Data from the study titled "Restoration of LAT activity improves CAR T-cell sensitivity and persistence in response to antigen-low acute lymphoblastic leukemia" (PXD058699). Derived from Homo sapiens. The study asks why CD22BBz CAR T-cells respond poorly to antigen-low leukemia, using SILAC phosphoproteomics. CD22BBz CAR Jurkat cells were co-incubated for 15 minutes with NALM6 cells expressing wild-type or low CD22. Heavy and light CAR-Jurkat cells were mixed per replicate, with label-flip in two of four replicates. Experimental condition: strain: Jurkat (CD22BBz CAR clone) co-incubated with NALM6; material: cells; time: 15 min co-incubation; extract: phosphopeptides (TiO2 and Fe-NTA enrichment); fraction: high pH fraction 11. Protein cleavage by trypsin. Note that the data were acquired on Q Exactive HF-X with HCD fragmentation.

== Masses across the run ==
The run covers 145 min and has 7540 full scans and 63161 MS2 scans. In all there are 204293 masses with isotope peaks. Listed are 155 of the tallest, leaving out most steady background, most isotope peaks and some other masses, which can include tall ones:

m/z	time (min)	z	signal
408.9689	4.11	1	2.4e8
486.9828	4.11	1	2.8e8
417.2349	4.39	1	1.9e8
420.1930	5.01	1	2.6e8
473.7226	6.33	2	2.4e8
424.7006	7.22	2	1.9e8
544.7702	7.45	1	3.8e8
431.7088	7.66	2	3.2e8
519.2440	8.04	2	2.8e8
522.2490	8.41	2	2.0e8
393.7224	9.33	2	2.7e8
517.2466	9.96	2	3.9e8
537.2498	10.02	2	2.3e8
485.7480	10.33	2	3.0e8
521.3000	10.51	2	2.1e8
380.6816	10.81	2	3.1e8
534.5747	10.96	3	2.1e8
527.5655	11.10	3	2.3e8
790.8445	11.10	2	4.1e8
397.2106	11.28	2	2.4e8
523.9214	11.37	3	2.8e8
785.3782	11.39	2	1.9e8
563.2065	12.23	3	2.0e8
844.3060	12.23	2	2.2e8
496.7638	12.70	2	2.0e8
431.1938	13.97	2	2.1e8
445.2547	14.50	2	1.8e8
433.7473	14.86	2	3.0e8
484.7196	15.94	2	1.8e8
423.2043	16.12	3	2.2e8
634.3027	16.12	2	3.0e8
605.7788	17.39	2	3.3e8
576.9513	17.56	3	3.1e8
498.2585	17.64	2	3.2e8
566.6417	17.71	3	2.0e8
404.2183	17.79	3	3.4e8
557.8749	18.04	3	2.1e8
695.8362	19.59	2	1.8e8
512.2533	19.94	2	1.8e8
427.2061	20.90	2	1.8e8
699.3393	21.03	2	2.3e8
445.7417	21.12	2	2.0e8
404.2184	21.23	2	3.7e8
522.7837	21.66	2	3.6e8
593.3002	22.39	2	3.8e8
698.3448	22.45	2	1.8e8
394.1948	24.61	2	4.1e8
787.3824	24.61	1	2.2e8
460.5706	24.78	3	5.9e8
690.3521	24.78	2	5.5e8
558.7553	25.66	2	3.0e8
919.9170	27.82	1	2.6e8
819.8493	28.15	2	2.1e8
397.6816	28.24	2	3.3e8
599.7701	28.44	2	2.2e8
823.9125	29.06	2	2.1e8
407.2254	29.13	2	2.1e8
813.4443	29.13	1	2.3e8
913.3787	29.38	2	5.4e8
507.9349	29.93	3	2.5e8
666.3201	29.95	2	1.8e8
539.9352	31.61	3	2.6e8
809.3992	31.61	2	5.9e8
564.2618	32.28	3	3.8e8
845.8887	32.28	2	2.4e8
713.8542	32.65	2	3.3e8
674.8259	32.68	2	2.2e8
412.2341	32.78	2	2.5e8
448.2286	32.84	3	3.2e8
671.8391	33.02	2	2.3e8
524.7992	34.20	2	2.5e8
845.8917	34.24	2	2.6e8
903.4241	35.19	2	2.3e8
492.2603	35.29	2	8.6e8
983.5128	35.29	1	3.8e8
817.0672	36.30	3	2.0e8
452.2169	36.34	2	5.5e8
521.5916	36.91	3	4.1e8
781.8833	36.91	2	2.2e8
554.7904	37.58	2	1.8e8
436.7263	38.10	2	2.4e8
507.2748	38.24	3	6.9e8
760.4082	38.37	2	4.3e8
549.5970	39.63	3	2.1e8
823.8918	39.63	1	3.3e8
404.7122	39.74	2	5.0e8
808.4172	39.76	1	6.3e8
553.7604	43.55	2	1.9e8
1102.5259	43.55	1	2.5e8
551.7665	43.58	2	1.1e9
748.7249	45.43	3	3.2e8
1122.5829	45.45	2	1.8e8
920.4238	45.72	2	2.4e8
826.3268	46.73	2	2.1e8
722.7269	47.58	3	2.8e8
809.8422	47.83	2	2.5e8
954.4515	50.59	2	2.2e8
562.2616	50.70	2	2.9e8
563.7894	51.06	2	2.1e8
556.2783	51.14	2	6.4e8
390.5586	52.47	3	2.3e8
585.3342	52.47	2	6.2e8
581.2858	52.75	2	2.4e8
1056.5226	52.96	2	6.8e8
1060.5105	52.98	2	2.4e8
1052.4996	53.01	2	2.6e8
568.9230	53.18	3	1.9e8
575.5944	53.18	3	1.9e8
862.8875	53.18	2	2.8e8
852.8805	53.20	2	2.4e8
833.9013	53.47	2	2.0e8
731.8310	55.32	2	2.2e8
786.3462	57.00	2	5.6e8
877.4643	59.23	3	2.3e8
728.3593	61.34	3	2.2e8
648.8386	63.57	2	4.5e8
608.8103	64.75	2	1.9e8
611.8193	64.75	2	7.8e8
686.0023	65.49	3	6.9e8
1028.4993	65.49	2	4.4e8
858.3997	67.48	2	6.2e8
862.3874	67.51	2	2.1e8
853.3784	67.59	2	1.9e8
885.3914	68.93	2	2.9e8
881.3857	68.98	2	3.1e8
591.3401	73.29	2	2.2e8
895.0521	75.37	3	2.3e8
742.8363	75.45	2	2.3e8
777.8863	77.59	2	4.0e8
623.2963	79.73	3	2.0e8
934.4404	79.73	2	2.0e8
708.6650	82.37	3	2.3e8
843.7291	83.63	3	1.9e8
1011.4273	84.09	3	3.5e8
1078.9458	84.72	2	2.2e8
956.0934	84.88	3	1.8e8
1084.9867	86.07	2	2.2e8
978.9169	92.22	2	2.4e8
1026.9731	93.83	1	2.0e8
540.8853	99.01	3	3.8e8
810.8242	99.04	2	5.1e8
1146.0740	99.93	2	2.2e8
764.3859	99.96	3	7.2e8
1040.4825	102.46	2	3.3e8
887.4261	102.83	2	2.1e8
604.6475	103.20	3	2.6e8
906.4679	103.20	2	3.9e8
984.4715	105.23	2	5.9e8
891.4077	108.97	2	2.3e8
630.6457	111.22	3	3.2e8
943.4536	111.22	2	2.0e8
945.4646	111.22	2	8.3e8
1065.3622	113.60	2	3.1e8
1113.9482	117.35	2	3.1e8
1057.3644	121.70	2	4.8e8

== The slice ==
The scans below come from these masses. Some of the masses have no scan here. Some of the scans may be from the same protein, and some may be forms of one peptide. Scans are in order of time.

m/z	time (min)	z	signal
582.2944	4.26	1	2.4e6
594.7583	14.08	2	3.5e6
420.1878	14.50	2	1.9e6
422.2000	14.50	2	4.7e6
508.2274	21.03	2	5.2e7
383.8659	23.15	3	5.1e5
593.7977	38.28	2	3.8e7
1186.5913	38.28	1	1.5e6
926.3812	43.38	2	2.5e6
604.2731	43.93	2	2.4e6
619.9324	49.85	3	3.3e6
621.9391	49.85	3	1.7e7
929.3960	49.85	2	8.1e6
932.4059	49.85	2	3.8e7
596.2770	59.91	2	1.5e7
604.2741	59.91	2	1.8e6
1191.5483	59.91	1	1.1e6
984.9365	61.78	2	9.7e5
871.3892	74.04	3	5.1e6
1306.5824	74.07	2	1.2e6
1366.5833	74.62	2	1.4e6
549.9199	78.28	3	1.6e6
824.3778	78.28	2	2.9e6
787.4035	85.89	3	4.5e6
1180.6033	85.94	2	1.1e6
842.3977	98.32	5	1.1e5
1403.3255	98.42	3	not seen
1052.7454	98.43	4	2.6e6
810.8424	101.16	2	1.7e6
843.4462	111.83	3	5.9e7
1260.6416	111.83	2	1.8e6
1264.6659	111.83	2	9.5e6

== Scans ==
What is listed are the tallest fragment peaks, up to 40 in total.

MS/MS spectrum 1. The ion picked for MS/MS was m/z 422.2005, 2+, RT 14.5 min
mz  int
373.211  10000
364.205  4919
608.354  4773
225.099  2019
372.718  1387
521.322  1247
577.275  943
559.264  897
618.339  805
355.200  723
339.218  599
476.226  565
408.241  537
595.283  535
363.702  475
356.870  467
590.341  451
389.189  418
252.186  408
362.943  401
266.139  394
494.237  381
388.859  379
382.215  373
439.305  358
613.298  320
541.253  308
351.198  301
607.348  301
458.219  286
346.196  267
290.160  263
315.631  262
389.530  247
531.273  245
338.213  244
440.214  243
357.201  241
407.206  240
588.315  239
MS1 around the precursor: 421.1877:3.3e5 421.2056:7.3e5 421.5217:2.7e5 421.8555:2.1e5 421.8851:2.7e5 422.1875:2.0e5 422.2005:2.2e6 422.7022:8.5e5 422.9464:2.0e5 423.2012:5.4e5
Assignments: 252.186 y2 | 339.218 y3 | 225.099 b2 | 408.241 y4-98 | 521.322 y5-98 | 608.354 y6-98 | 407.206 b4-98 | 494.237 b5-98 | 595.283 b6-98 | 373.211 precursor-98(2+)
Peptide: HSLS[+79.9663]STK[+4.0251], 90%; alternatively HSLSS[+79.9663]TK[+4.0251], 5%
Positional isomers that this scan does not fully resolve.
From: Huntingtin (HTT, P42858)

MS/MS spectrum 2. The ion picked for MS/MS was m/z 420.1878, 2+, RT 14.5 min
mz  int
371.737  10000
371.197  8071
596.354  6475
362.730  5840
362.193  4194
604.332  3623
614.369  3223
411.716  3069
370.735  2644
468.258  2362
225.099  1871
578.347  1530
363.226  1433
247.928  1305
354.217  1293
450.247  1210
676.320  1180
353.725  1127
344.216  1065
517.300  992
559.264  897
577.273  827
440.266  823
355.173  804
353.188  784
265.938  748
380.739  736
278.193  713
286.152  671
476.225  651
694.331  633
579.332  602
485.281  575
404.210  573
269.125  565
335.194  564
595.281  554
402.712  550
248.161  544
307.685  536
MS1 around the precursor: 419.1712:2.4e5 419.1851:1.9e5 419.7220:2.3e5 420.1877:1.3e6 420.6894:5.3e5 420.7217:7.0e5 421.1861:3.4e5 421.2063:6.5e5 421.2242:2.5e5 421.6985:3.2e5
Relative to scan 1, this peptide measures about 4.03 Da lighter. Shared peaks include scan 1's b2. Moved by the same mass: scan 1's y2 to 248.161, y3 to 335.194.
Assignments: 248.161 y2 | 335.194 y3 | 225.099 b2 | 404.210 y4-98 | 517.300 y5-98 | 604.332 y6-98 | 595.281 b6-98 | 371.197 precursor-98(2+)
Peptide: HSLS[+79.9663]STK, 80%; alternatively HSLSS[+79.9663]TK, 15%
Positional isomers that this scan does not fully resolve.
From: Huntingtin (HTT, P42858)

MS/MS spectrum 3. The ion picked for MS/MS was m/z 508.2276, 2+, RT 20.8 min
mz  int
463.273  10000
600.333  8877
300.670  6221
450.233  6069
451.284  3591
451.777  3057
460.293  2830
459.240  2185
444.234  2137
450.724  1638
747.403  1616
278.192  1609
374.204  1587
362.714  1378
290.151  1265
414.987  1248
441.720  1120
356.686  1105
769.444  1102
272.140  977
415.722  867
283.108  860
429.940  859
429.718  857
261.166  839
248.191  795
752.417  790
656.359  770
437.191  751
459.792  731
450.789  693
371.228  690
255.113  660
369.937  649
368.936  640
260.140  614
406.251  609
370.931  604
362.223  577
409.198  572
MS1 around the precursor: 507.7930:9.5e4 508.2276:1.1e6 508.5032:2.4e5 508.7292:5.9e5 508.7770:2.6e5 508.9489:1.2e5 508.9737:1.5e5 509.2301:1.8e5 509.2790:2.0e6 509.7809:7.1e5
Assignments: 278.192 y2 | 406.251 y3 | 463.273 y4 | 600.333 y5 | 300.670 y5(2+) | 747.403 y6 | 374.204 y6(2+) | 261.166 y2-17 | 415.722 y7-98(2+) | 459.240 precursor-98(2+)
Peptide: ST[+79.9663]FHGQPR[+6.0201], 60%; alternatively S[+79.9663]TFHGQPR[+6.0201], 35%
Positional isomers that this scan does not fully resolve.
From: MAP/microtubule affinity-regulating kinase 3 (MARK3, P27448)

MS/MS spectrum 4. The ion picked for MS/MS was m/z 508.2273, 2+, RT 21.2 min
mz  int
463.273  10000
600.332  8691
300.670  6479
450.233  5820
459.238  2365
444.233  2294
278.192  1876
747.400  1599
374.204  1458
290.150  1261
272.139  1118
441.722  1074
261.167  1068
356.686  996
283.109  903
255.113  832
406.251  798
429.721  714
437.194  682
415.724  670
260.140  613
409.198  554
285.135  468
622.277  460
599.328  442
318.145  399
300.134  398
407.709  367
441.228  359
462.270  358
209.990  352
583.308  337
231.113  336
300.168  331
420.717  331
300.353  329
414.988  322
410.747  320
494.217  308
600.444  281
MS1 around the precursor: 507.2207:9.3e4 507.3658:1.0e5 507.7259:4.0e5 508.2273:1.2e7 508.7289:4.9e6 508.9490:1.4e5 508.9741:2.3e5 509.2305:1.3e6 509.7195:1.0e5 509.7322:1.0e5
Assignments: 278.192 y2 | 406.251 y3 | 463.273 y4 | 600.332 y5 | 300.670 y5(2+) | 747.400 y6 | 374.204 y6(2+) | 261.167 y2-17 | 583.308 y5-17 | 415.724 y7-98(2+) | 318.145 b3-98 | 459.238 precursor-98(2+) | 285.135 internal-FH
Peptide: ST[+79.9663]FHGQPR[+6.0201], 60%; alternatively S[+79.9663]TFHGQPR[+6.0201], 40%
Positional isomers that this scan does not fully resolve.
From: MAP/microtubule affinity-regulating kinase 3 (MARK3, P27448)

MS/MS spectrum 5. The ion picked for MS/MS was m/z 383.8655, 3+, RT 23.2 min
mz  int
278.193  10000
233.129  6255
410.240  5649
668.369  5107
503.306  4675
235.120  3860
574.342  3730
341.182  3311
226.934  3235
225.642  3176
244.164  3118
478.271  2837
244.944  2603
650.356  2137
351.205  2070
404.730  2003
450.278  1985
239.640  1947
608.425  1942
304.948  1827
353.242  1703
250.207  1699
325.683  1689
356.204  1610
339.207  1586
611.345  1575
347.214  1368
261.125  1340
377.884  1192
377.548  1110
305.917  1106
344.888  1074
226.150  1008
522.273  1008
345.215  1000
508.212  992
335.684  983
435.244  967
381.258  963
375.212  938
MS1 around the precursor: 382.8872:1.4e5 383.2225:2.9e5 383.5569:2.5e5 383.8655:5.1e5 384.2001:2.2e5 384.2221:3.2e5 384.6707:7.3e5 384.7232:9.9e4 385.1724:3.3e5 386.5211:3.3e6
Assignments: 478.271 y4 | 239.640 y4(2+) | 351.205 y7-18(2+)
Peptide: AC[+57.0215]QALGAMLSK, 60%
From: Negative elongation factor C/D (NELFCD, Q8IXH7), if the peptide is right

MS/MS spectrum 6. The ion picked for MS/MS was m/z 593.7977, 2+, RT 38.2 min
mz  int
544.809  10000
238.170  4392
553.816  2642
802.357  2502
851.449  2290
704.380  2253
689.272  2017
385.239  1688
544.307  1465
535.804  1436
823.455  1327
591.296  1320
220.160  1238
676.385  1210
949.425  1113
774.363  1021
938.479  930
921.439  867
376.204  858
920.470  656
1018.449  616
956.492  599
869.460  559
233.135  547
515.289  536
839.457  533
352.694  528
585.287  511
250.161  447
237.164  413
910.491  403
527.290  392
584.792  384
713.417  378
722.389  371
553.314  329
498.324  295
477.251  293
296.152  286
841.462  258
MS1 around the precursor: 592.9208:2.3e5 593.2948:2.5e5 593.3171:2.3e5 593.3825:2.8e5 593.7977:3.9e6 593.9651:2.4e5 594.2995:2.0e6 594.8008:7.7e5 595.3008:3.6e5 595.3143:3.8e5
Assignments: 238.170 y2 | 385.239 y3 | 498.324 y4 | 713.417 y6 | 250.161 b2 | 689.272 b6 | 802.357 b7 | 949.425 b8 | 220.160 y2-18 | 839.457 y8-98 | 233.135 b2-17 | 376.204 b4-98 | 477.251 b5-98 | 591.296 b6-98 | 296.152 b6-98(2+) | 704.380 b7-98 | 352.694 b7-98(2+) | 851.449 b8-98 | 938.479 b9-98 | 1018.449 b9-18 | 774.363 a7 | 544.809 precursor-98(2+) | 584.792 precursor-18(2+) | 585.287 precursor-17(2+)
Peptide: SR[+6.0201]GS[+79.9663]TNLFSK[+4.0251], 95%
From: MAP/microtubule affinity-regulating kinase 3 (MARK3, P27448)

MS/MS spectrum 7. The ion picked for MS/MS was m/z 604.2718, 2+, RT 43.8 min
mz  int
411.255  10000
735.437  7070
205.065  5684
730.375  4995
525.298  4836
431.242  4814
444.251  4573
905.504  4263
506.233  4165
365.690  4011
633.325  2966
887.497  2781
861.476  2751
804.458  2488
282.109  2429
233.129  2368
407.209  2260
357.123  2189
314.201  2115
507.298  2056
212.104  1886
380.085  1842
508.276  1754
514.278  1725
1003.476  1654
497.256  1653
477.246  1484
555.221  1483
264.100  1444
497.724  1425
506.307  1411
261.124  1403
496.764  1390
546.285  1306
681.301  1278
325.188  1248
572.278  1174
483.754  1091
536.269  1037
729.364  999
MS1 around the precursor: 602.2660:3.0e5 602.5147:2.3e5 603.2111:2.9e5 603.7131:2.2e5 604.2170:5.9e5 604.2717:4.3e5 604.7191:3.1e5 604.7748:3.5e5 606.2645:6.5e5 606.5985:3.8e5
Assignments: 314.201 y2 | 411.255 y3 | 525.298 y4 | 735.437 y6 | 1003.476 y8 | 205.065 b2 | 508.276 y4-17 | 804.458 y7-98 | 905.504 y8-98 | 572.278 precursor-64(2+) | 325.188 internal-PIN
Peptide: GM[+15.9949]TS[+79.9663]PINPYK[+4.0251], 95%
From: Zinc finger E-box-binding homeobox 2 (ZEB2, O60315)

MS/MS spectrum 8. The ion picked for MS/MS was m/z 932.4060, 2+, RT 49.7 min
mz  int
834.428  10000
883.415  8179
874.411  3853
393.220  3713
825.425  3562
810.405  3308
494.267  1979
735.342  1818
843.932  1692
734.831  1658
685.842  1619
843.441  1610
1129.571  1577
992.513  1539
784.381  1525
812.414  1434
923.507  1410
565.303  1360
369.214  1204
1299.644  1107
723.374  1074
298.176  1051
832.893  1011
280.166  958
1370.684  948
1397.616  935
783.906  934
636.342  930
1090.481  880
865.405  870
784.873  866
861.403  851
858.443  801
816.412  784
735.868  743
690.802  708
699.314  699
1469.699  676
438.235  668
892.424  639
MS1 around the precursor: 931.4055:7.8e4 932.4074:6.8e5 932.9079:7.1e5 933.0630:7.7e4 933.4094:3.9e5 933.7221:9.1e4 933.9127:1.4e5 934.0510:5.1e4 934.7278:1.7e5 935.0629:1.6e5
Assignments: 393.220 y3 | 494.267 y4 | 565.303 y5 | 636.342 y6 | 723.374 y7 | 810.405 y8 | 1090.481 y10 | 298.176 b3 | 369.214 b4 | 992.513 y10-98 | 1129.571 y11-98 | 1397.616 y13-98 | 699.314 y13-98(2+) | 734.831 y14-98(2+) | 832.893 y16-98(2+) | 280.166 b3-18 | 438.235 b5-98 | 883.415 precursor-98(2+)
Peptide: TPVAS[+79.9663]THS[+79.9663]ISSAATPDR[+6.0201], 75%; alternatively TPVAST[+79.9663]HS[+79.9663]ISSAATPDR[+6.0201], 20%
Positional isomers that this scan does not fully resolve.
From: MAP/microtubule affinity-regulating kinase 3 (MARK3, P27448)

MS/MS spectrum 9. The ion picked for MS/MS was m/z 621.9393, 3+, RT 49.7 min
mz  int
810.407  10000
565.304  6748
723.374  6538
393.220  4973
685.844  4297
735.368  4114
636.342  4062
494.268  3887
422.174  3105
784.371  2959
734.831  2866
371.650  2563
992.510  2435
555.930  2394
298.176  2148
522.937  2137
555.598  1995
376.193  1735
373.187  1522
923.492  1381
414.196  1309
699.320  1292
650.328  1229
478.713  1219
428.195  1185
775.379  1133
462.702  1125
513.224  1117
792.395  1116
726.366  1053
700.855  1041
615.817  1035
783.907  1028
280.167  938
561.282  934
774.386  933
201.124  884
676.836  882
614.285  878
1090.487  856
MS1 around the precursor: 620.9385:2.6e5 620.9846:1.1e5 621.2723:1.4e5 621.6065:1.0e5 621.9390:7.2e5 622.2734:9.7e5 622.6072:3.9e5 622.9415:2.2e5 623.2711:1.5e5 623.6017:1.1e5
Assignments: 393.220 y3 | 494.268 y4 | 565.304 y5 | 636.342 y6 | 723.374 y7 | 810.407 y8 | 923.492 y9 | 1090.487 y10 | 298.176 b3 | 376.193 y3-17 | 792.395 y8-18 | 992.510 y10-98 | 615.817 y12-98(2+) | 699.320 y13-98(2+) | 734.831 y14-98(2+) | 784.371 y15-98(2+) | 280.167 b3-18 | 422.174 b8-98(2+) | 478.713 b9-98(2+) | 201.124 internal-IS
Peptide: TPVAS[+79.9663]THS[+79.9663]ISSAATPDR[+6.0201], 80%; alternatively TPVAST[+79.9663]HS[+79.9663]ISSAATPDR[+6.0201], 15%
Positional isomers that this scan does not fully resolve.
From: MAP/microtubule affinity-regulating kinase 3 (MARK3, P27448)

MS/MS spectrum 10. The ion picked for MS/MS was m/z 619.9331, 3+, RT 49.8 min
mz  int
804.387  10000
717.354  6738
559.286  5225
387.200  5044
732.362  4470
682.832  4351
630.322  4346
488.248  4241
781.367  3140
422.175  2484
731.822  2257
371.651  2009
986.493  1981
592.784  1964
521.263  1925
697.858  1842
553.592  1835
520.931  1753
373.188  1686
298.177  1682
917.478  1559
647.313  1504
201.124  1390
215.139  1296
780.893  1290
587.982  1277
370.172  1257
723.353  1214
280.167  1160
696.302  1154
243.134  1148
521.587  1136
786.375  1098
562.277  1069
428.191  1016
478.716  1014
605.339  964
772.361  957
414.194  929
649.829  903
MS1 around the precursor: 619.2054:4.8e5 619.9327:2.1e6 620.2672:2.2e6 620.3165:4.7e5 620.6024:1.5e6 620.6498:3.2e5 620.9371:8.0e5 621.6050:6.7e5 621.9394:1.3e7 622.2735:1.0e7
Assignments: 387.200 y3 | 488.248 y4 | 559.286 y5 | 630.322 y6 | 717.354 y7 | 804.387 y8 | 917.478 y9 | 298.177 b3 | 370.172 y3-17 | 786.375 y8-18 | 986.493 y10-98 | 562.277 y11-98(2+) | 696.302 y13-98(2+) | 731.822 y14-98(2+) | 280.167 b3-18 | 422.175 b8-98(2+) | 478.716 b9-98(2+) | 201.124 internal-IS
Peptide: TPVAS[+79.9663]THS[+79.9663]ISSAATPDR, 65%; alternatively TPVAST[+79.9663]HS[+79.9663]ISSAATPDR, 30%
Positional isomers that this scan does not fully resolve.
From: MAP/microtubule affinity-regulating kinase 3 (MARK3, P27448)

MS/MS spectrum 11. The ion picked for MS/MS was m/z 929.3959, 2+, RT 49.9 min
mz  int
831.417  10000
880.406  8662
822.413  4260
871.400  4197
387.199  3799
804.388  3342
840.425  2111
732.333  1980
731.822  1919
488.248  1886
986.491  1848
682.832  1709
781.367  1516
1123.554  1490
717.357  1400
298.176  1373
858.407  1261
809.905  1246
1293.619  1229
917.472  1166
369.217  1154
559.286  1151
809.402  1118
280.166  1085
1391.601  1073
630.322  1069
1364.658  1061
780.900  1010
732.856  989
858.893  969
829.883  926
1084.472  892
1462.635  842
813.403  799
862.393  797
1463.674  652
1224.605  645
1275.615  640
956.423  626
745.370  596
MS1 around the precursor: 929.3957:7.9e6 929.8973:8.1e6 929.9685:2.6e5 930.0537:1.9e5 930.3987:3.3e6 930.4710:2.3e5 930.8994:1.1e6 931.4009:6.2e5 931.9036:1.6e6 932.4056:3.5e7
Assignments: 387.199 y3 | 488.248 y4 | 559.286 y5 | 630.322 y6 | 717.357 y7 | 804.388 y8 | 917.472 y9 | 1084.472 y10 | 298.176 b3 | 369.217 b4 | 986.491 y10-98 | 1123.554 y11-98 | 1224.605 y12-98 | 1391.601 y13-98 | 1462.635 y14-98 | 731.822 y14-98(2+) | 829.883 y16-98(2+) | 280.166 b3-18 | 956.423 b9-98 | 880.406 precursor-98(2+)
Peptide: TPVAS[+79.9663]THS[+79.9663]ISSAATPDR, 90%; alternatively TPVAST[+79.9663]HS[+79.9663]ISSAATPDR, 10%
Positional isomers that this scan does not fully resolve.
From: MAP/microtubule affinity-regulating kinase 3 (MARK3, P27448)

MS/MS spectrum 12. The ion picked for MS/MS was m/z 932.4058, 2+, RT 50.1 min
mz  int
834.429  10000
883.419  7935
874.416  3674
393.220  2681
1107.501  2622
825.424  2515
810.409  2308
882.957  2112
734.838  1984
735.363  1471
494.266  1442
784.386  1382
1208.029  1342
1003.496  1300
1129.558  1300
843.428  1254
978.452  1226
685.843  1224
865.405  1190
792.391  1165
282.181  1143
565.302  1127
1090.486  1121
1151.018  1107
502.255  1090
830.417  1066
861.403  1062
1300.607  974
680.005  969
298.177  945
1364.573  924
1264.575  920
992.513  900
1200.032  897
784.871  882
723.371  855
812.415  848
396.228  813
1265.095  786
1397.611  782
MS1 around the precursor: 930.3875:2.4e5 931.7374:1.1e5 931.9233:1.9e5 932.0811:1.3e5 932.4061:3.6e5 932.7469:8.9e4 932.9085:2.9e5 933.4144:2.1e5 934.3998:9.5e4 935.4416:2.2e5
Compared with scan 11, this peptide measures about 6.02 Da heavier. Shared peaks include scan 11's b3. Moved by the same mass: that scan's y3 to 393.220, y4 to 494.266, y5 to 565.302, y7 to 723.371, y8 to 810.409.
Assignments: 393.220 y3 | 494.266 y4 | 565.302 y5 | 723.371 y7 | 810.409 y8 | 1090.486 y10 | 298.177 b3 | 792.391 y8-18 | 992.513 y10-98 | 1129.558 y11-98 | 1397.611 y13-98 | 734.838 y14-98(2+) | 883.419 precursor-98(2+)
Peptide: TPVAS[+79.9663]THS[+79.9663]ISSAATPDR[+6.0201], 65%; alternatively TPVAST[+79.9663]HS[+79.9663]ISSAATPDR[+6.0201], 25%
Positional isomers that this scan does not fully resolve.
From: MAP/microtubule affinity-regulating kinase 3 (MARK3, P27448)

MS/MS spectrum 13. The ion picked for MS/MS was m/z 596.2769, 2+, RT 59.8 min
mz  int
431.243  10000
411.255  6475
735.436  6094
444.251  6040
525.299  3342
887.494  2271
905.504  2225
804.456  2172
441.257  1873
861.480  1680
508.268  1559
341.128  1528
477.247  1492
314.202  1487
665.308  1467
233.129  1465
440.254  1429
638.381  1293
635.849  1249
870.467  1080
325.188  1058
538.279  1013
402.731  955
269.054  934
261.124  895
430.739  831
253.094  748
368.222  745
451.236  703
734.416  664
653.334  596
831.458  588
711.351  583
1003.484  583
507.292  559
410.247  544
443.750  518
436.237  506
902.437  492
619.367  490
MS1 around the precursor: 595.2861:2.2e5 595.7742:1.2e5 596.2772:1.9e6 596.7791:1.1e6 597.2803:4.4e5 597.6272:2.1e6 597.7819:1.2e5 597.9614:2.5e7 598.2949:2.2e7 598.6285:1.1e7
Relative to scan 7, this peptide measures about 15.99 Da lighter. The peaks in common include that scan's y2, y3, y4, y6 and y8.
Assignments: 314.202 y2 | 411.255 y3 | 525.299 y4 | 638.381 y5 | 735.436 y6 | 368.222 y6(2+) | 902.437 y7 | 1003.484 y8 | 507.292 y4-18 | 508.268 y4-17 | 804.456 y7-98 | 402.731 y7-98(2+) | 905.504 y8-98 | 325.188 internal-PIN
Peptide: GMTS[+79.9663]PINPYK[+4.0251], 99%
From: Zinc finger E-box-binding homeobox 2 (ZEB2, O60315)

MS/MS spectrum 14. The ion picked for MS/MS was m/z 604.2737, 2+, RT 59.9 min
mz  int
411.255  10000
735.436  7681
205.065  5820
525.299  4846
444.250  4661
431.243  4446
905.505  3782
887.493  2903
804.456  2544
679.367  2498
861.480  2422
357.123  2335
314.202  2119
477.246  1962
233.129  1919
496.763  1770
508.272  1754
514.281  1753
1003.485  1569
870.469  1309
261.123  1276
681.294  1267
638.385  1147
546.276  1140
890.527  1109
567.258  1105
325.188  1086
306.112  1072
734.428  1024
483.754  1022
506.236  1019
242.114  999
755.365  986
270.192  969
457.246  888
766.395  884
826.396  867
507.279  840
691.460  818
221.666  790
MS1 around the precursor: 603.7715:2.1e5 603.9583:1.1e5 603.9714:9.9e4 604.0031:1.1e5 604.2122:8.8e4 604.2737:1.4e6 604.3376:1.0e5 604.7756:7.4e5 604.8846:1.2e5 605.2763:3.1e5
The same precursor as scan 7, but 16 min later. Shared peaks include scan 7's b2, y2, y3, y4, y6 and y8.
Assignments: 314.202 y2 | 411.255 y3 | 525.299 y4 | 638.385 y5 | 735.436 y6 | 1003.485 y8 | 205.065 b2 | 306.112 b3 | 508.272 y4-17 | 804.456 y7-98 | 905.505 y8-98 | 242.114 b3-64 | 233.129 internal-PY-28 | 261.123 internal-PY | 325.188 internal-PIN
Peptide: GM[+15.9949]TS[+79.9663]PINPYK[+4.0251], 99%
From: Zinc finger E-box-binding homeobox 2 (ZEB2, O60315)

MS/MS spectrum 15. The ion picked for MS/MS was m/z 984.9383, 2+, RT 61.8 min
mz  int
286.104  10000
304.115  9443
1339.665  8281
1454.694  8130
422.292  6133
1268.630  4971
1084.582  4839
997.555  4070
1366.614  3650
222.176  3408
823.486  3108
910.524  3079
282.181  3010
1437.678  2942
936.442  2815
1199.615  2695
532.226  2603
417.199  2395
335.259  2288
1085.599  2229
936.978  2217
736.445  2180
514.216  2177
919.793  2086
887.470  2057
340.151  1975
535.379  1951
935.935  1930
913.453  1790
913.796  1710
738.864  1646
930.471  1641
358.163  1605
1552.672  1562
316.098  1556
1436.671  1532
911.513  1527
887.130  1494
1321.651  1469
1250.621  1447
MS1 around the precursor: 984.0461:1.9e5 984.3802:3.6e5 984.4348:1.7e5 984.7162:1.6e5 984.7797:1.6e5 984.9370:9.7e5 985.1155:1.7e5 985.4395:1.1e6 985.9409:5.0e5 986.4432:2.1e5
Assignments: 222.176 y2 | 335.259 y3 | 422.292 y4 | 535.379 y5 | 736.445 y7 | 823.486 y8 | 910.524 y9 | 997.555 y10 | 1084.582 y11 | 1199.615 y12 | 1366.614 y13 | 1552.672 y15 | 304.115 b3 | 417.199 b4 | 532.226 b5 | 1268.630 y13-98 | 1339.665 y14-98 | 1454.694 y15-98 | 286.104 b3-18 | 514.216 b5-18 | 340.151 internal-ELD-18 | 358.163 internal-ELD
Peptide: SSELDAS[+79.9663]DSSSSSNLSLAK[+4.0251], 99%
From: MAP/microtubule affinity-regulating kinase 3 (MARK3, P27448)

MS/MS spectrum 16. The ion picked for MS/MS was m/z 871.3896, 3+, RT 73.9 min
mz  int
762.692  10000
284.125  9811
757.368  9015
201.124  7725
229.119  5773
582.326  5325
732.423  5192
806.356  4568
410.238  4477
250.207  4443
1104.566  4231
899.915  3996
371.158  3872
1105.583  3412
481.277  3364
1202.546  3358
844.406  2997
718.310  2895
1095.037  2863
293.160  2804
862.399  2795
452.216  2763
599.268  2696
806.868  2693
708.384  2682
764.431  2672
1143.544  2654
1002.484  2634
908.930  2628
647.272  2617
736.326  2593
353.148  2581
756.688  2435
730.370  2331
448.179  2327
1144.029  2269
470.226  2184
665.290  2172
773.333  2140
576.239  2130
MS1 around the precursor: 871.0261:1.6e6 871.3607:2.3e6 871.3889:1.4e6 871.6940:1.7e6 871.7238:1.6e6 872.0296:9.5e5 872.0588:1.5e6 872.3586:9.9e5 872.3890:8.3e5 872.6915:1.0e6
Assignments: 732.423 y6 | 806.356 y13(2+) | 229.119 b2 | 599.268 b6 | 757.368 y13-98(2+) | 844.406 y15-98(2+) | 908.930 y16-98(2+) | 1143.544 y21-98(2+) | 201.124 a2 | 284.125 internal-PAD | 371.158 internal-PADS | 470.226 internal-PADSV | 576.239 internal-PPS[+79.9663]IT
Peptide: VEPADSVESSPPS[+79.9663]ITHS[+79.9663]PQNELK[+4.0251], 50%; alternatively VEPADSVESSPPSIT[+79.9663]HS[+79.9663]PQNELK[+4.0251], 30%; alternatively VEPADSVESSPPS[+79.9663]IT[+79.9663]HSPQNELK[+4.0251], 5%
Positional isomers that this scan does not fully resolve.
From: Zinc finger protein 800 (ZNF800, Q2TB10)

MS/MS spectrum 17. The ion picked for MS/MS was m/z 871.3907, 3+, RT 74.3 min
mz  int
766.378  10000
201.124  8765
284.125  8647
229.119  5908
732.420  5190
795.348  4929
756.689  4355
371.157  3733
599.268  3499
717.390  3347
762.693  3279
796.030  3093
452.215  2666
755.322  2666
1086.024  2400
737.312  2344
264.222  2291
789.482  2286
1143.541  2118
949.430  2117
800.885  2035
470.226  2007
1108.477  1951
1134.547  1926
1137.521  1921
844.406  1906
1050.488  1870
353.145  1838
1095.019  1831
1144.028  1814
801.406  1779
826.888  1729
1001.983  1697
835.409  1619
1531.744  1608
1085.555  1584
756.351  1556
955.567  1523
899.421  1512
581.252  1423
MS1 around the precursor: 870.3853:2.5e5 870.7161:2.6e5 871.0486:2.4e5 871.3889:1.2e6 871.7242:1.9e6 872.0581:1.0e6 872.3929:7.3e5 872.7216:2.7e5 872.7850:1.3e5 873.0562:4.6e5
Assignments: 264.222 y2 | 732.420 y6 | 899.421 y7 | 1137.521 y9 | 1531.744 y13 | 766.378 y13(2+) | 1108.477 y19(2+) | 795.348 y21(3+) | 229.119 b2 | 599.268 b6 | 717.390 y13-98(2+) | 800.885 y14-98(2+) | 844.406 y15-98(2+) | 1001.983 y18-98(2+) | 1143.541 y21-98(2+) | 581.252 b6-18 | 201.124 a2 | 284.125 internal-PAD | 371.157 internal-PADS | 470.226 internal-PADSV
Peptide: VEPADSVESS[+79.9663]PPSITHS[+79.9663]PQNELK[+4.0251], 95%
From: Zinc finger protein 800 (ZNF800, Q2TB10)

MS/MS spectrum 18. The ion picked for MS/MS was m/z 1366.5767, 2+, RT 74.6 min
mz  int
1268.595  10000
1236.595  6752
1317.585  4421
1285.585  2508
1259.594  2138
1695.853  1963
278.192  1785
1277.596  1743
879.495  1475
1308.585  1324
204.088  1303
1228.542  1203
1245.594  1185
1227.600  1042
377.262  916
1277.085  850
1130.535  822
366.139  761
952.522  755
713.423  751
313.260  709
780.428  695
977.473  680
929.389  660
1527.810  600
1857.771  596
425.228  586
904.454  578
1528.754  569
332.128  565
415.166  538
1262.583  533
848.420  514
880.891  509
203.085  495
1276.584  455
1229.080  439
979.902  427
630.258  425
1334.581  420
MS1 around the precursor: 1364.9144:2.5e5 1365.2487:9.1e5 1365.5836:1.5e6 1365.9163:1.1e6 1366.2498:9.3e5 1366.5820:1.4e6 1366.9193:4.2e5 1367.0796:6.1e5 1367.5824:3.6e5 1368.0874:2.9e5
Assignments: 278.192 y2 | 425.228 y3 | 1130.535 y9-98 | 1857.771 y15-98 | 929.389 y15-98(2+) | 979.902 y16-98(2+) | 1317.585 precursor-98(2+)
Peptide: AYLQSITPQGYS[+79.9663]DSEER[+6.0201]ES[+79.9663]M[+15.9949]PR[+6.0201], 25%; alternatively AYLQSITPQGYS[+79.9663]DS[+79.9663]EER[+6.0201]ESM[+15.9949]PR[+6.0201], 15%; alternatively AYLQSITPQGY[+79.9663]SDSEER[+6.0201]ES[+79.9663]M[+15.9949]PR[+6.0201], 5%
Positional isomers that this scan does not fully resolve.
From: Zinc finger E-box-binding homeobox 2 (ZEB2, O60315), if the peptide is right

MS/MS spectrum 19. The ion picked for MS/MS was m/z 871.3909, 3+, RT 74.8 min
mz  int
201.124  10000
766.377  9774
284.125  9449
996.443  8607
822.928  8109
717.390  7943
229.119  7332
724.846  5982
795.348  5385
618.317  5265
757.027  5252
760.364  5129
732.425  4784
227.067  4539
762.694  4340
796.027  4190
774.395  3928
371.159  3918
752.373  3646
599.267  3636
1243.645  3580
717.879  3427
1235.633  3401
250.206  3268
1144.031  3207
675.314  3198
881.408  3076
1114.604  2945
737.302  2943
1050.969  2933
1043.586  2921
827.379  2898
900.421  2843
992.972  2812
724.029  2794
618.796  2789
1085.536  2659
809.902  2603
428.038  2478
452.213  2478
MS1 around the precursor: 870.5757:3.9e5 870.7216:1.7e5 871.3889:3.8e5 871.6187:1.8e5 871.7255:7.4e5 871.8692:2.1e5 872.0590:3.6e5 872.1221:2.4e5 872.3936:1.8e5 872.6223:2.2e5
Assignments: 732.425 y6 | 766.377 y13(2+) | 1050.969 y18(2+) | 795.348 y21(3+) | 229.119 b2 | 599.267 b6 | 827.379 b8 | 881.408 y7-18 | 717.390 y13-98(2+) | 201.124 a2 | 284.125 internal-PAD | 371.159 internal-PADS
Peptide: VEPADSVESS[+79.9663]PPSITHS[+79.9663]PQNELK[+4.0251], 45%; alternatively VEPADSVES[+79.9663]SPPSITHS[+79.9663]PQNELK[+4.0251], 25%
Positional isomers that this scan does not fully resolve.
From: Zinc finger protein 800 (ZNF800, Q2TB10), if the peptide is right

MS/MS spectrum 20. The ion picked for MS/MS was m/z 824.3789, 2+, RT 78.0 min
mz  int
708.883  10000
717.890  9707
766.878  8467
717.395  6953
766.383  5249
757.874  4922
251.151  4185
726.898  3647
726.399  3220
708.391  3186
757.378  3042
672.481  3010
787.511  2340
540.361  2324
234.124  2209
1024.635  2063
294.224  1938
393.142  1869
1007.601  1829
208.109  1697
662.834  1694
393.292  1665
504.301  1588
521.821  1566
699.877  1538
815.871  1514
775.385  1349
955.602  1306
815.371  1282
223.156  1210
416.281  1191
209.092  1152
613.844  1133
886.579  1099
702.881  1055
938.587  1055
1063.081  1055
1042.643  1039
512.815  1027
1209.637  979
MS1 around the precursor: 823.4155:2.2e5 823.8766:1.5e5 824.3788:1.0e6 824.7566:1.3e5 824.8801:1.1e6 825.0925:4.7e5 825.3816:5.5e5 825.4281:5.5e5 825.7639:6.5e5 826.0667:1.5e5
Assignments: 294.224 y2 | 393.292 y3 | 540.361 y4 | 672.481 y5 | 787.511 y6 | 886.579 y7 | 955.602 y8-98 | 521.821 y9-98(2+) | 662.834 y11-98(2+) | 208.109 b2-18 | 209.092 b2-17 | 775.385 precursor-98(2+) | 815.371 precursor-18(2+) | 815.871 precursor-17(2+)
Peptide: QPS[+79.9663]DSS[+79.9663]VDK[+4.0251]FVLR[+6.0201], 90%; alternatively QPS[+79.9663]DS[+79.9663]SVDK[+4.0251]FVLR[+6.0201], 10%
Positional isomers that this scan does not fully resolve.
From: Huntingtin (HTT, P42858)

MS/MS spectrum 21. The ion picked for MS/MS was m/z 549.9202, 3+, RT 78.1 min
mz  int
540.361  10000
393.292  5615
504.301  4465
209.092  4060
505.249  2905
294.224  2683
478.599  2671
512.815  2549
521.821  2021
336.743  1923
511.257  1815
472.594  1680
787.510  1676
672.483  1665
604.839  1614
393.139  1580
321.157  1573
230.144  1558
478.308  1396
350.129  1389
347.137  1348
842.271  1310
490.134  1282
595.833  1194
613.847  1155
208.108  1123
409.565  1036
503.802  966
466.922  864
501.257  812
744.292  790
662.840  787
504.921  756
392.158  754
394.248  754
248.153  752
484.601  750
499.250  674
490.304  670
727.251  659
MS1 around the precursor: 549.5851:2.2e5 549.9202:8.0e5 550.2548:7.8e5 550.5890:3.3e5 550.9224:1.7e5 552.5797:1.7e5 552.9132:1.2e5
The same neutral mass as scan 20, at another charge and at about the same time. Recurring here: that scan's y2, y3, y4, y5 and y6.
Assignments: 294.224 y2 | 393.292 y3 | 540.361 y4 | 672.483 y5 | 336.743 y5(2+) | 787.510 y6 | 478.308 y8-98(2+) | 521.821 y9-98(2+) | 208.108 b2-18 | 209.092 b2-17 | 490.134 b4-18 | 248.153 internal-DK[+4.0251]
Peptide: QPS[+79.9663]DSS[+79.9663]VDK[+4.0251]FVLR[+6.0201], 80%; alternatively QPS[+79.9663]DS[+79.9663]SVDK[+4.0251]FVLR[+6.0201], 15%
Positional isomers that this scan does not fully resolve.
From: Huntingtin (HTT, P42858)

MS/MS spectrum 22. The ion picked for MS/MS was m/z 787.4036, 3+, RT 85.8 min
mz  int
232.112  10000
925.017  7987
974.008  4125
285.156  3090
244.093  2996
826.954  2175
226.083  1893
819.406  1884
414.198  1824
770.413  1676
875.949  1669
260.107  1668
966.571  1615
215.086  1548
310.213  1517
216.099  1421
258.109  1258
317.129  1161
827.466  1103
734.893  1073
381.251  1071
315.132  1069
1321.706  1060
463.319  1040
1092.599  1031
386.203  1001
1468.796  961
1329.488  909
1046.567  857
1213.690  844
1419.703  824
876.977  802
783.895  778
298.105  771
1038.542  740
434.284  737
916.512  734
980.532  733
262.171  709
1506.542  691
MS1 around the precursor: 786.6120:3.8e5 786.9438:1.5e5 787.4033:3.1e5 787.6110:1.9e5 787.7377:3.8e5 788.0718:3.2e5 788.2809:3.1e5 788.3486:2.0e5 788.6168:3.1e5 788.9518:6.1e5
Assignments: 463.319 y4 | 966.571 y8 | 1419.703 y12 | 783.895 y13(2+) | 819.406 y14(2+) | 875.949 y15(2+) | 974.008 y17(2+) | 1038.542 y18(2+) | 285.156 b3 | 414.198 b4 | 262.171 y2-17 | 1092.599 y10-98 | 1321.706 y12-98 | 1468.796 y13-98 | 734.893 y13-98(2+) | 770.413 y14-98(2+) | 826.954 y15-98(2+) | 925.017 y17-98(2+) | 1046.567 y19-98(2+) | 386.203 a4 | 216.099 internal-NE-28 | 226.083 internal-NE-18 | 244.093 internal-NE | 310.213 internal-PVL | 315.132 internal-ANE | 381.251 internal-PVLA
Peptide: VANEPVLAFTQGS[+79.9663]PER[+6.0201]DALQK[+4.0251], 95%
From: Delta-1-pyrroline-5-carboxylate dehydrogenase, mitochondrial (ALDH4A1, P30038)

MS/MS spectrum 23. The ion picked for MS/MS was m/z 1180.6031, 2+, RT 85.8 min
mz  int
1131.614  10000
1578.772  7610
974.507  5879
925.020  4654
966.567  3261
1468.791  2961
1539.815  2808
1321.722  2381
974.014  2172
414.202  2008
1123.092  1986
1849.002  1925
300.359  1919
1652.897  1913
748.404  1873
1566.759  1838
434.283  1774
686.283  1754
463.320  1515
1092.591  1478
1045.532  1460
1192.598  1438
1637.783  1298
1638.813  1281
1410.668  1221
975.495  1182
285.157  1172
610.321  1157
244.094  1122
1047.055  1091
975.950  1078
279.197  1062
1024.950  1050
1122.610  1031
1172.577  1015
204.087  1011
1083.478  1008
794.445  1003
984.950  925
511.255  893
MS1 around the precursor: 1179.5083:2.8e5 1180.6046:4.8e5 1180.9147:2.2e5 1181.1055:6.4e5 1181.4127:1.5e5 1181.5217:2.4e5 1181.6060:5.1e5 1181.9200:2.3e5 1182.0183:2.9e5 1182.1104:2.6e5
The same neutral mass as scan 22, at another charge and at about the same time. Recurring here: scan 22's b3, b4, y4, y8 and y17(2+).
Assignments: 279.197 y2 | 463.320 y4 | 966.567 y8 | 1566.759 y13 | 1637.783 y14 | 974.014 y17(2+) | 285.157 b3 | 414.202 b4 | 511.255 b5 | 610.321 b6 | 794.445 b8 | 1172.577 y10-18 | 1321.722 y12-98 | 1468.791 y13-98 | 1539.815 y14-98 | 1652.897 y15-98 | 925.020 y17-98(2+) | 975.950 b18-18(2+) | 1131.614 precursor-98(2+) | 244.094 internal-NE
Peptide: VANEPVLAFTQGS[+79.9663]PER[+6.0201]DALQK[+4.0251], 99%
From: Delta-1-pyrroline-5-carboxylate dehydrogenase, mitochondrial (ALDH4A1, P30038)

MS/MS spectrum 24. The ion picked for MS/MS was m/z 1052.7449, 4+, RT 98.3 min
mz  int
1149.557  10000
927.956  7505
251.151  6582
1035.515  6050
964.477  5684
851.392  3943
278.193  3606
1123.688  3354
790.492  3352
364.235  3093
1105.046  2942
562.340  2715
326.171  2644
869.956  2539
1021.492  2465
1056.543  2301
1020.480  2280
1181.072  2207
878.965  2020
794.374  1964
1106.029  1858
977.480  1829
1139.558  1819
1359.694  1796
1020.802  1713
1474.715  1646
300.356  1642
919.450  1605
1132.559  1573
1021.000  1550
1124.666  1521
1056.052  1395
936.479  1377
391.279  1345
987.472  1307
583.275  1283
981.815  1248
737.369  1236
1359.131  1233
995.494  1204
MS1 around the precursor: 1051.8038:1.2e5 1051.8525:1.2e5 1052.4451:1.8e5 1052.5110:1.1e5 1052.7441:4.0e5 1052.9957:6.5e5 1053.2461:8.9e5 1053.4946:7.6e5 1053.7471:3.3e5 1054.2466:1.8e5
Assignments: 278.193 y2 | 391.279 y3 | 790.492 y7 | 562.340 y10(2+) | 927.956 y16(2+) | 977.480 y17(2+) | 1021.000 y18(2+) | 1105.046 y20(2+) | 1020.480 y27(3+) | 251.151 b2 | 364.235 b3 | 794.374 b7 | 851.392 b8 | 964.477 b9 | 1035.515 b10 | 1149.557 b11 | 1359.694 b13 | 1474.715 b14 | 878.965 y16-98(2+) | 919.450 y16-17(2+) | 1056.052 y20-98(2+) | 1139.558 y21-98(2+) | 936.479 a9 | 326.171 internal-PLD | 583.275 internal-PLDQE
Peptide: LHIAEDDGIANPLDQETS[+79.9663]PASVPNHESS[+79.9663]PHVSQALLPR[+6.0201], 75%; alternatively LHIAEDDGIANPLDQETS[+79.9663]PASVPNHES[+79.9663]SPHVSQALLPR[+6.0201], 15%
Positional isomers that this scan does not fully resolve.
From: Zinc finger E-box-binding homeobox 2 (ZEB2, O60315)

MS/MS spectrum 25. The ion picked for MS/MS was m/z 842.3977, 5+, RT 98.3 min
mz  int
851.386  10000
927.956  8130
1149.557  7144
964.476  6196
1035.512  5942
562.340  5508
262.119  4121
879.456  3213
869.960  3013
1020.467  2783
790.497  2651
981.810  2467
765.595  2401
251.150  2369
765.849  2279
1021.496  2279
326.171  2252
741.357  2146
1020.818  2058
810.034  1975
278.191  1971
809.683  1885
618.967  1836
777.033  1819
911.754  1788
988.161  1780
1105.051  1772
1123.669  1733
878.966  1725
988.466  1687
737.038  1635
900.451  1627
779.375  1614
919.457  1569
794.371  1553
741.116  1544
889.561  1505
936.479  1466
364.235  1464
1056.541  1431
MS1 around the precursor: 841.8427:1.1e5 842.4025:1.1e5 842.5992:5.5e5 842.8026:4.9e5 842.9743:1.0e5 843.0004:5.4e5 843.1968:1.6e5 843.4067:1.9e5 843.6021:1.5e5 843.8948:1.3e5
Assignments: 278.191 y2 | 790.497 y7 | 889.561 y8 | 1123.669 y10 | 562.340 y10(2+) | 927.956 y16(2+) | 618.967 y16(3+) | 1105.051 y20(2+) | 737.038 y20(3+) | 1020.467 y27(3+) | 251.150 b2 | 364.235 b3 | 794.371 b7 | 851.386 b8 | 964.476 b9 | 1035.512 b10 | 1149.557 b11 | 878.966 y16-98(2+) | 936.479 a9 | 326.171 internal-PLD
Peptide: LHIAEDDGIANPLDQETS[+79.9663]PASVPNHESS[+79.9663]PHVSQALLPR[+6.0201], 65%; alternatively LHIAEDDGIANPLDQETS[+79.9663]PASVPNHES[+79.9663]SPHVSQALLPR[+6.0201], 15%; alternatively LHIAEDDGIANPLDQET[+79.9663]SPASVPNHESS[+79.9663]PHVSQALLPR[+6.0201], 5%
Positional isomers that this scan does not fully resolve.
From: Zinc finger E-box-binding homeobox 2 (ZEB2, O60315)

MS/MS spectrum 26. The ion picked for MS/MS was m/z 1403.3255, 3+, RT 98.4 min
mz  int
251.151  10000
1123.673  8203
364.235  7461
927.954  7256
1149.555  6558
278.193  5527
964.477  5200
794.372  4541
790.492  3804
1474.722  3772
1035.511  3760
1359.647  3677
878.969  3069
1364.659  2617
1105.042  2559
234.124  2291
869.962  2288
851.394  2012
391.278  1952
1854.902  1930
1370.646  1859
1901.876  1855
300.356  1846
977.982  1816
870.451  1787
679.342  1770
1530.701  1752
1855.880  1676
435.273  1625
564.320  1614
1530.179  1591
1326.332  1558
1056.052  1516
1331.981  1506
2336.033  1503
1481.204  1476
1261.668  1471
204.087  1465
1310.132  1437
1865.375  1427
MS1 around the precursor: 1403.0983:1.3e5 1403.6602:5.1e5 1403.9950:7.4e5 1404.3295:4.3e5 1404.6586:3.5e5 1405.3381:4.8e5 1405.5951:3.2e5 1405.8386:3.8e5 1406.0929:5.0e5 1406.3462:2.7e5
Assignments: 278.193 y2 | 391.278 y3 | 790.492 y7 | 1123.673 y10 | 1854.902 y16 | 927.954 y16(2+) | 1105.042 y20(2+) | 251.151 b2 | 364.235 b3 | 435.273 b4 | 564.320 b5 | 679.342 b6 | 794.372 b7 | 851.394 b8 | 964.477 b9 | 1035.511 b10 | 1149.555 b11 | 1474.722 b14 | 878.969 y16-98(2+) | 1056.052 y20-98(2+) | 1481.204 y27-98(2+) | 1901.876 b18-98 | 2336.033 b22-18
Peptide: LHIAEDDGIANPLDQETS[+79.9663]PASVPNHESS[+79.9663]PHVSQALLPR[+6.0201], 70%; alternatively LHIAEDDGIANPLDQETS[+79.9663]PASVPNHES[+79.9663]SPHVSQALLPR[+6.0201], 15%; alternatively LHIAEDDGIANPLDQET[+79.9663]SPASVPNHESS[+79.9663]PHVSQALLPR[+6.0201], 5%
Positional isomers that this scan does not fully resolve.
From: Zinc finger E-box-binding homeobox 2 (ZEB2, O60315)

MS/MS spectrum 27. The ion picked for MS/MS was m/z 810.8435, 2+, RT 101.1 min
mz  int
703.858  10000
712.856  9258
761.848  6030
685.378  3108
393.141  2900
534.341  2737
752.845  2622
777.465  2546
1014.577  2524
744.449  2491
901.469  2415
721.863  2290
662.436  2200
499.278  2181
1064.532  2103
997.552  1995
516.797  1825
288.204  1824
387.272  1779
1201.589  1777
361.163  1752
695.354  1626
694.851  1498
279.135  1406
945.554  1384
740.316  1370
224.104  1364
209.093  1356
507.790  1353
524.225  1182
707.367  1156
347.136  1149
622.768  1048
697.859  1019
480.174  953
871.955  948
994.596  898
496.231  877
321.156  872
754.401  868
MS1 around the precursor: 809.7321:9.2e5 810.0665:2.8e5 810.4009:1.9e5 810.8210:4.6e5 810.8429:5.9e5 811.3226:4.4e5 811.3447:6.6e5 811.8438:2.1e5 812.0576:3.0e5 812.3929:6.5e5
Assignments: 288.204 y2 | 387.272 y3 | 534.341 y4 | 662.436 y5 | 777.465 y6 | 209.093 b2 | 945.554 y8-98 | 516.797 y9-98(2+) | 393.141 b4-98 | 480.174 b5-98 | 761.848 precursor-98(2+)
Peptide: [-17.0265]-QPS[+79.9663]DSS[+79.9663]VDKFVLR, 95%
From: Huntingtin (HTT, P42858)

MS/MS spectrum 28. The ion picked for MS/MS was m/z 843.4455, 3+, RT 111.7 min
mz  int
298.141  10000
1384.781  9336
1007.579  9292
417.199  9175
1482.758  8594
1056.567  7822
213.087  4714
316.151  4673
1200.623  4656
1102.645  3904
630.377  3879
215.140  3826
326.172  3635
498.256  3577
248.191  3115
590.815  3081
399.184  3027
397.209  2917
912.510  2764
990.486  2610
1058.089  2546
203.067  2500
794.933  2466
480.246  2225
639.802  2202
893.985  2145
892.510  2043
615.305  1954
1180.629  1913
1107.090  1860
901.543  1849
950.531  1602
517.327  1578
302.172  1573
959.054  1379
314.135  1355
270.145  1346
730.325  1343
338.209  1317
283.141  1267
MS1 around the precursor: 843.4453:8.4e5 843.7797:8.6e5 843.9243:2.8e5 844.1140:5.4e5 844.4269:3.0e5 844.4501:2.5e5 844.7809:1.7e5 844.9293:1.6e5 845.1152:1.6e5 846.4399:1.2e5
Assignments: 248.191 y2 | 615.305 y5 | 990.486 y8 | 1482.758 y13 | 893.985 y16(2+) | 950.531 y17(2+) | 1056.567 y19(2+) | 1107.090 y20(2+) | 203.067 b2 | 316.151 b3 | 417.199 b4 | 517.327 y5-98 | 892.510 y8-98 | 1102.645 y10-98 | 1384.781 y13-98 | 901.543 y17-98(2+) | 959.054 y18-98(2+) | 1007.579 y19-98(2+) | 298.141 b3-18 | 399.184 b4-18 | 213.087 internal-PD | 215.140 internal-IT | 283.141 internal-PGQ | 302.172 internal-SIT | 314.135 internal-TPD | 326.172 internal-PDI | 397.209 internal-PDIA | 498.256 internal-PDIAT | 630.377 internal-PDIATK[+4.0251]
Peptide: DSITPDIATK[+4.0251]PGQPLFLDSIS[+79.9663]PK[+4.0251], 90%; alternatively DSITPDIATK[+4.0251]PGQPLFLDS[+79.9663]ISPK[+4.0251], 10%
Positional isomers that this scan does not fully resolve.
From: Zinc finger protein 800 (ZNF800, Q2TB10)

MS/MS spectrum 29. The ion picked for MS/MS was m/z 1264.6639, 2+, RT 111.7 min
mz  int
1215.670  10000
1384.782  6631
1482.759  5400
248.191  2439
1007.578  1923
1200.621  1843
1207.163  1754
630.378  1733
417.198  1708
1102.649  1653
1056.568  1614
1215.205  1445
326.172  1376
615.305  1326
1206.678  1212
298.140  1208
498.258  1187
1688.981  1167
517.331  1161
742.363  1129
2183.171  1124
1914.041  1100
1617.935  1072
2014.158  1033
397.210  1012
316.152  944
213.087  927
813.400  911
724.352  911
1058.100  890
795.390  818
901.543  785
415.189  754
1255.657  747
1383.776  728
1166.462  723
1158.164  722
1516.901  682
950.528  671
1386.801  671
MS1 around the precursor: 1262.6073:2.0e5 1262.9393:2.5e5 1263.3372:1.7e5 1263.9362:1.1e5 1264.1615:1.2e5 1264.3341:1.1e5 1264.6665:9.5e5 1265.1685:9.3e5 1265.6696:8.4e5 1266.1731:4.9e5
The same neutral mass as scan 28, at another charge and at about the same time. Recurring here: that scan's b3, b4, y2, y5, y13, y17(2+) and y19(2+).
Assignments: 248.191 y2 | 415.189 y3 | 615.305 y5 | 1482.759 y13 | 950.528 y17(2+) | 1056.568 y19(2+) | 316.152 b3 | 417.198 b4 | 742.363 b7 | 813.400 b8 | 517.331 y5-98 | 1102.649 y10-98 | 1384.782 y13-98 | 1516.901 y14-98 | 1617.935 y15-98 | 1688.981 y16-98 | 901.543 y17-98(2+) | 2014.158 y19-98 | 1007.578 y19-98(2+) | 1058.100 y20-98(2+) | 1158.164 y22-98(2+) | 298.140 b3-18 | 724.352 b7-18 | 795.390 b8-18 | 2183.171 b21-98 | 1215.670 precursor-98(2+) | 1255.657 precursor-18(2+) | 213.087 internal-PD | 326.172 internal-PDI | 397.210 internal-PDIA | 498.258 internal-PDIAT | 630.378 internal-PDIATK[+4.0251]
Peptide: DSITPDIATK[+4.0251]PGQPLFLDSIS[+79.9663]PK[+4.0251], 98%
From: Zinc finger protein 800 (ZNF800, Q2TB10)

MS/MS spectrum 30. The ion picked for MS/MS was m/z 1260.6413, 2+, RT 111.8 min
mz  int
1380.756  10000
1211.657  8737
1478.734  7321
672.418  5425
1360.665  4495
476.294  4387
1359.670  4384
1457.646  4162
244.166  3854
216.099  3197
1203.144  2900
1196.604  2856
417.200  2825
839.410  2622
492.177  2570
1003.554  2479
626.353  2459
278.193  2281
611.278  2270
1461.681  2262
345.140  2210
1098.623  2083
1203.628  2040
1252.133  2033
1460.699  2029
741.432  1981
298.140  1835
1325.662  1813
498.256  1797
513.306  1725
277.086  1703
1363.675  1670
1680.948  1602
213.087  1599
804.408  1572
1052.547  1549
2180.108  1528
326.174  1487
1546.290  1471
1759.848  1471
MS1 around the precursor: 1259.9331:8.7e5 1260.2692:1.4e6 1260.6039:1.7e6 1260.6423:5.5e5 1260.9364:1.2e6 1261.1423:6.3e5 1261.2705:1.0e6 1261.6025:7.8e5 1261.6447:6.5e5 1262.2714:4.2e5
Assignments: 244.166 y2 | 611.278 y5 | 1478.734 y13 | 1052.547 y19(2+) | 1203.144 y22(2+) | 417.200 b4 | 1196.604 b12 | 513.306 y5-98 | 1098.623 y10-98 | 1363.675 y12-18 | 1380.756 y13-98 | 1460.699 y13-18 | 1461.681 y13-17 | 1680.948 y16-98 | 1003.554 y19-98(2+) | 298.140 b3-18 | 1211.657 precursor-98(2+) | 1252.133 precursor-17(2+) | 213.087 internal-PD | 326.174 internal-PDI | 498.256 internal-PDIAT | 626.353 internal-PDIATK
Peptide: DSITPDIATKPGQPLFLDSIS[+79.9663]PK, 70%; alternatively DSITPDIATKPGQPLFLDS[+79.9663]ISPK, 20%
Positional isomers that this scan does not fully resolve.
From: Zinc finger protein 800 (ZNF800, Q2TB10)

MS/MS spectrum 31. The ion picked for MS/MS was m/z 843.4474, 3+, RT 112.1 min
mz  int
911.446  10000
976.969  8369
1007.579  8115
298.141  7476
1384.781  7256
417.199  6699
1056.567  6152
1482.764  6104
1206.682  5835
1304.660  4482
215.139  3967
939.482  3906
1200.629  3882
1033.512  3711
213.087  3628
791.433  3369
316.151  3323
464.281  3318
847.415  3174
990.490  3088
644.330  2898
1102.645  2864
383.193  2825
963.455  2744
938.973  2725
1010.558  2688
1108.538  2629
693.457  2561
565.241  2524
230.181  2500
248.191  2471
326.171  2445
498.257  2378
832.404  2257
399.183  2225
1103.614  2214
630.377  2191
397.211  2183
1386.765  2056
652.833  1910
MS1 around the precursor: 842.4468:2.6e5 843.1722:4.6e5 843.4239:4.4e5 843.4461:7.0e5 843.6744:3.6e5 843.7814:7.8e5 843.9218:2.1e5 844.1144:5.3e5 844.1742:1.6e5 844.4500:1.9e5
Same precursor as scan 28 and at about the same time. Recurring here: scan 28's b3, b4, y2, y8, y13 and y19(2+).
Assignments: 248.191 y2 | 990.490 y8 | 1482.764 y13 | 1056.567 y19(2+) | 316.151 b3 | 417.199 b4 | 230.181 y2-18 | 1102.645 y10-98 | 1384.781 y13-98 | 1007.579 y19-98(2+) | 298.141 b3-18 | 326.171 internal-PDI | 397.211 internal-PDIA | 498.257 internal-PDIAT | 630.377 internal-PDIATK[+4.0251]
Peptide: DSITPDIATK[+4.0251]PGQPLFLDSIS[+79.9663]PK[+4.0251], 60%; alternatively DSITPDIATK[+4.0251]PGQPLFLDS[+79.9663]ISPK[+4.0251], 30%
Positional isomers that this scan does not fully resolve.
From: Zinc finger protein 800 (ZNF800, Q2TB10)

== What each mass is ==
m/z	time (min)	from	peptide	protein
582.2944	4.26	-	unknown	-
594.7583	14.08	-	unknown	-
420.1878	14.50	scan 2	HSLS[+79.9663]STK (site uncertain)	HTT
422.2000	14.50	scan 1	HSLS[+79.9663]STK[+4.0251] (site uncertain)	HTT
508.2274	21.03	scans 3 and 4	ST[+79.9663]FHGQPR[+6.0201] (site uncertain)	MARK3
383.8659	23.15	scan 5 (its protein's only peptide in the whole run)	AC[+57.0215]QALGAMLSK (uncertain)	NELFCD, if the peptide is right (rests on one peptide)
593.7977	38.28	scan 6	SR[+6.0201]GS[+79.9663]TNLFSK[+4.0251]	MARK3
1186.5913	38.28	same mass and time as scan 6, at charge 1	SR[+6.0201]GS[+79.9663]TNLFSK[+4.0251]	MARK3
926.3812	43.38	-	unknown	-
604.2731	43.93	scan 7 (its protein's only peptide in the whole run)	GM[+15.9949]TS[+79.9663]PINPYK[+4.0251]	ZEB2 (rests on one peptide)
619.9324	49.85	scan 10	TPVAS[+79.9663]THS[+79.9663]ISSAATPDR (site uncertain)	MARK3
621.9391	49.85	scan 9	TPVAS[+79.9663]THS[+79.9663]ISSAATPDR[+6.0201] (site uncertain)	MARK3
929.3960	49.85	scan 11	TPVAS[+79.9663]THS[+79.9663]ISSAATPDR (site uncertain)	MARK3
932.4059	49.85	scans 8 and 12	TPVAS[+79.9663]THS[+79.9663]ISSAATPDR[+6.0201] (site uncertain)	MARK3
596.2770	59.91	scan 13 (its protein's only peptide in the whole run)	GMTS[+79.9663]PINPYK[+4.0251]	ZEB2 (rests on one peptide)
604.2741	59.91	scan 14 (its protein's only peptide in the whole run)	GM[+15.9949]TS[+79.9663]PINPYK[+4.0251]	ZEB2 (rests on one peptide)
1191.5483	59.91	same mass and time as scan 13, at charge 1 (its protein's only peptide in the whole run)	GMTS[+79.9663]PINPYK[+4.0251]	ZEB2 (rests on one peptide)
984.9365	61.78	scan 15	SSELDAS[+79.9663]DSSSSSNLSLAK[+4.0251]	MARK3
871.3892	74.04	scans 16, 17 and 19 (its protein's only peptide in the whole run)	VEPADSVESS[+79.9663]PPSITHS[+79.9663]PQNELK[+4.0251]	ZNF800 (rests on one peptide)
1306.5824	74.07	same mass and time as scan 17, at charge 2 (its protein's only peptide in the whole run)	VEPADSVESS[+79.9663]PPSITHS[+79.9663]PQNELK[+4.0251]	ZNF800 (rests on one peptide)
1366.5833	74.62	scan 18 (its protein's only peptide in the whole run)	AYLQSITPQGYS[+79.9663]DSEER[+6.0201]ES[+79.9663]M[+15.9949]PR[+6.0201] (only a guess)	ZEB2, if the peptide is right (rests on one peptide)
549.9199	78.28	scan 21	QPS[+79.9663]DSS[+79.9663]VDK[+4.0251]FVLR[+6.0201] (site uncertain)	HTT
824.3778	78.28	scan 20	QPS[+79.9663]DSS[+79.9663]VDK[+4.0251]FVLR[+6.0201] (site uncertain)	HTT
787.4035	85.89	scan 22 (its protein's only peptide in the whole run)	VANEPVLAFTQGS[+79.9663]PER[+6.0201]DALQK[+4.0251]	ALDH4A1 (rests on one peptide)
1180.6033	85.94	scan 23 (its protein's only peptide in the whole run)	VANEPVLAFTQGS[+79.9663]PER[+6.0201]DALQK[+4.0251]	ALDH4A1 (rests on one peptide)
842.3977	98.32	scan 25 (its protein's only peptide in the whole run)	LHIAEDDGIANPLDQETS[+79.9663]PASVPNHESS[+79.9663]PHVSQALLPR[+6.0201] (site uncertain)	ZEB2 (rests on one peptide)
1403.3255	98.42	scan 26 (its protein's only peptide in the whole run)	LHIAEDDGIANPLDQETS[+79.9663]PASVPNHESS[+79.9663]PHVSQALLPR[+6.0201] (site uncertain)	ZEB2 (rests on one peptide)
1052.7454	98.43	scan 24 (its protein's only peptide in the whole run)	LHIAEDDGIANPLDQETS[+79.9663]PASVPNHESS[+79.9663]PHVSQALLPR[+6.0201] (site uncertain)	ZEB2 (rests on one peptide)
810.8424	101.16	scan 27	[-17.0265]-QPS[+79.9663]DSS[+79.9663]VDKFVLR	HTT
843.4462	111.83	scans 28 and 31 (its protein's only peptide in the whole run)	DSITPDIATK[+4.0251]PGQPLFLDSIS[+79.9663]PK[+4.0251] (site uncertain)	ZNF800 (rests on one peptide)
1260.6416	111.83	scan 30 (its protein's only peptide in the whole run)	DSITPDIATKPGQPLFLDSIS[+79.9663]PK (site uncertain)	ZNF800 (rests on one peptide)
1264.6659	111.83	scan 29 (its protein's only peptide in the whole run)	DSITPDIATK[+4.0251]PGQPLFLDSIS[+79.9663]PK[+4.0251]	ZNF800 (rests on one peptide)

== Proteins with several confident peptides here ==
- Scans 1, 2, 20, 21 and 27: 2 peptides of Huntingtin (HTT, P42858). These scans cover residues 638-650 and 1861-1867 of its 3142 residues.
- Scans 3, 4, 6, 8, 9, 10, 11, 12 and 15: 4 peptides of MAP/microtubule affinity-regulating kinase 3 (MARK3, P27448). These scans cover residues 368-386, 536-552, 563-570 and 598-607 of its 753 residues.
- Scans 7, 13, 14, 24, 25 and 26: 2 peptides of Zinc finger E-box-binding homeobox 2 (ZEB2, O60315). These scans cover residues 44-81 and 644-653 of its 1214 residues. Scan 18 may belong here too.
- Scans 16, 17, 28, 29, 30 and 31: 2 peptides of Zinc finger protein 800 (ZNF800, Q2TB10). These scans cover residues 316-338 and 410-432 of its 664 residues. Scan 19 may belong here too.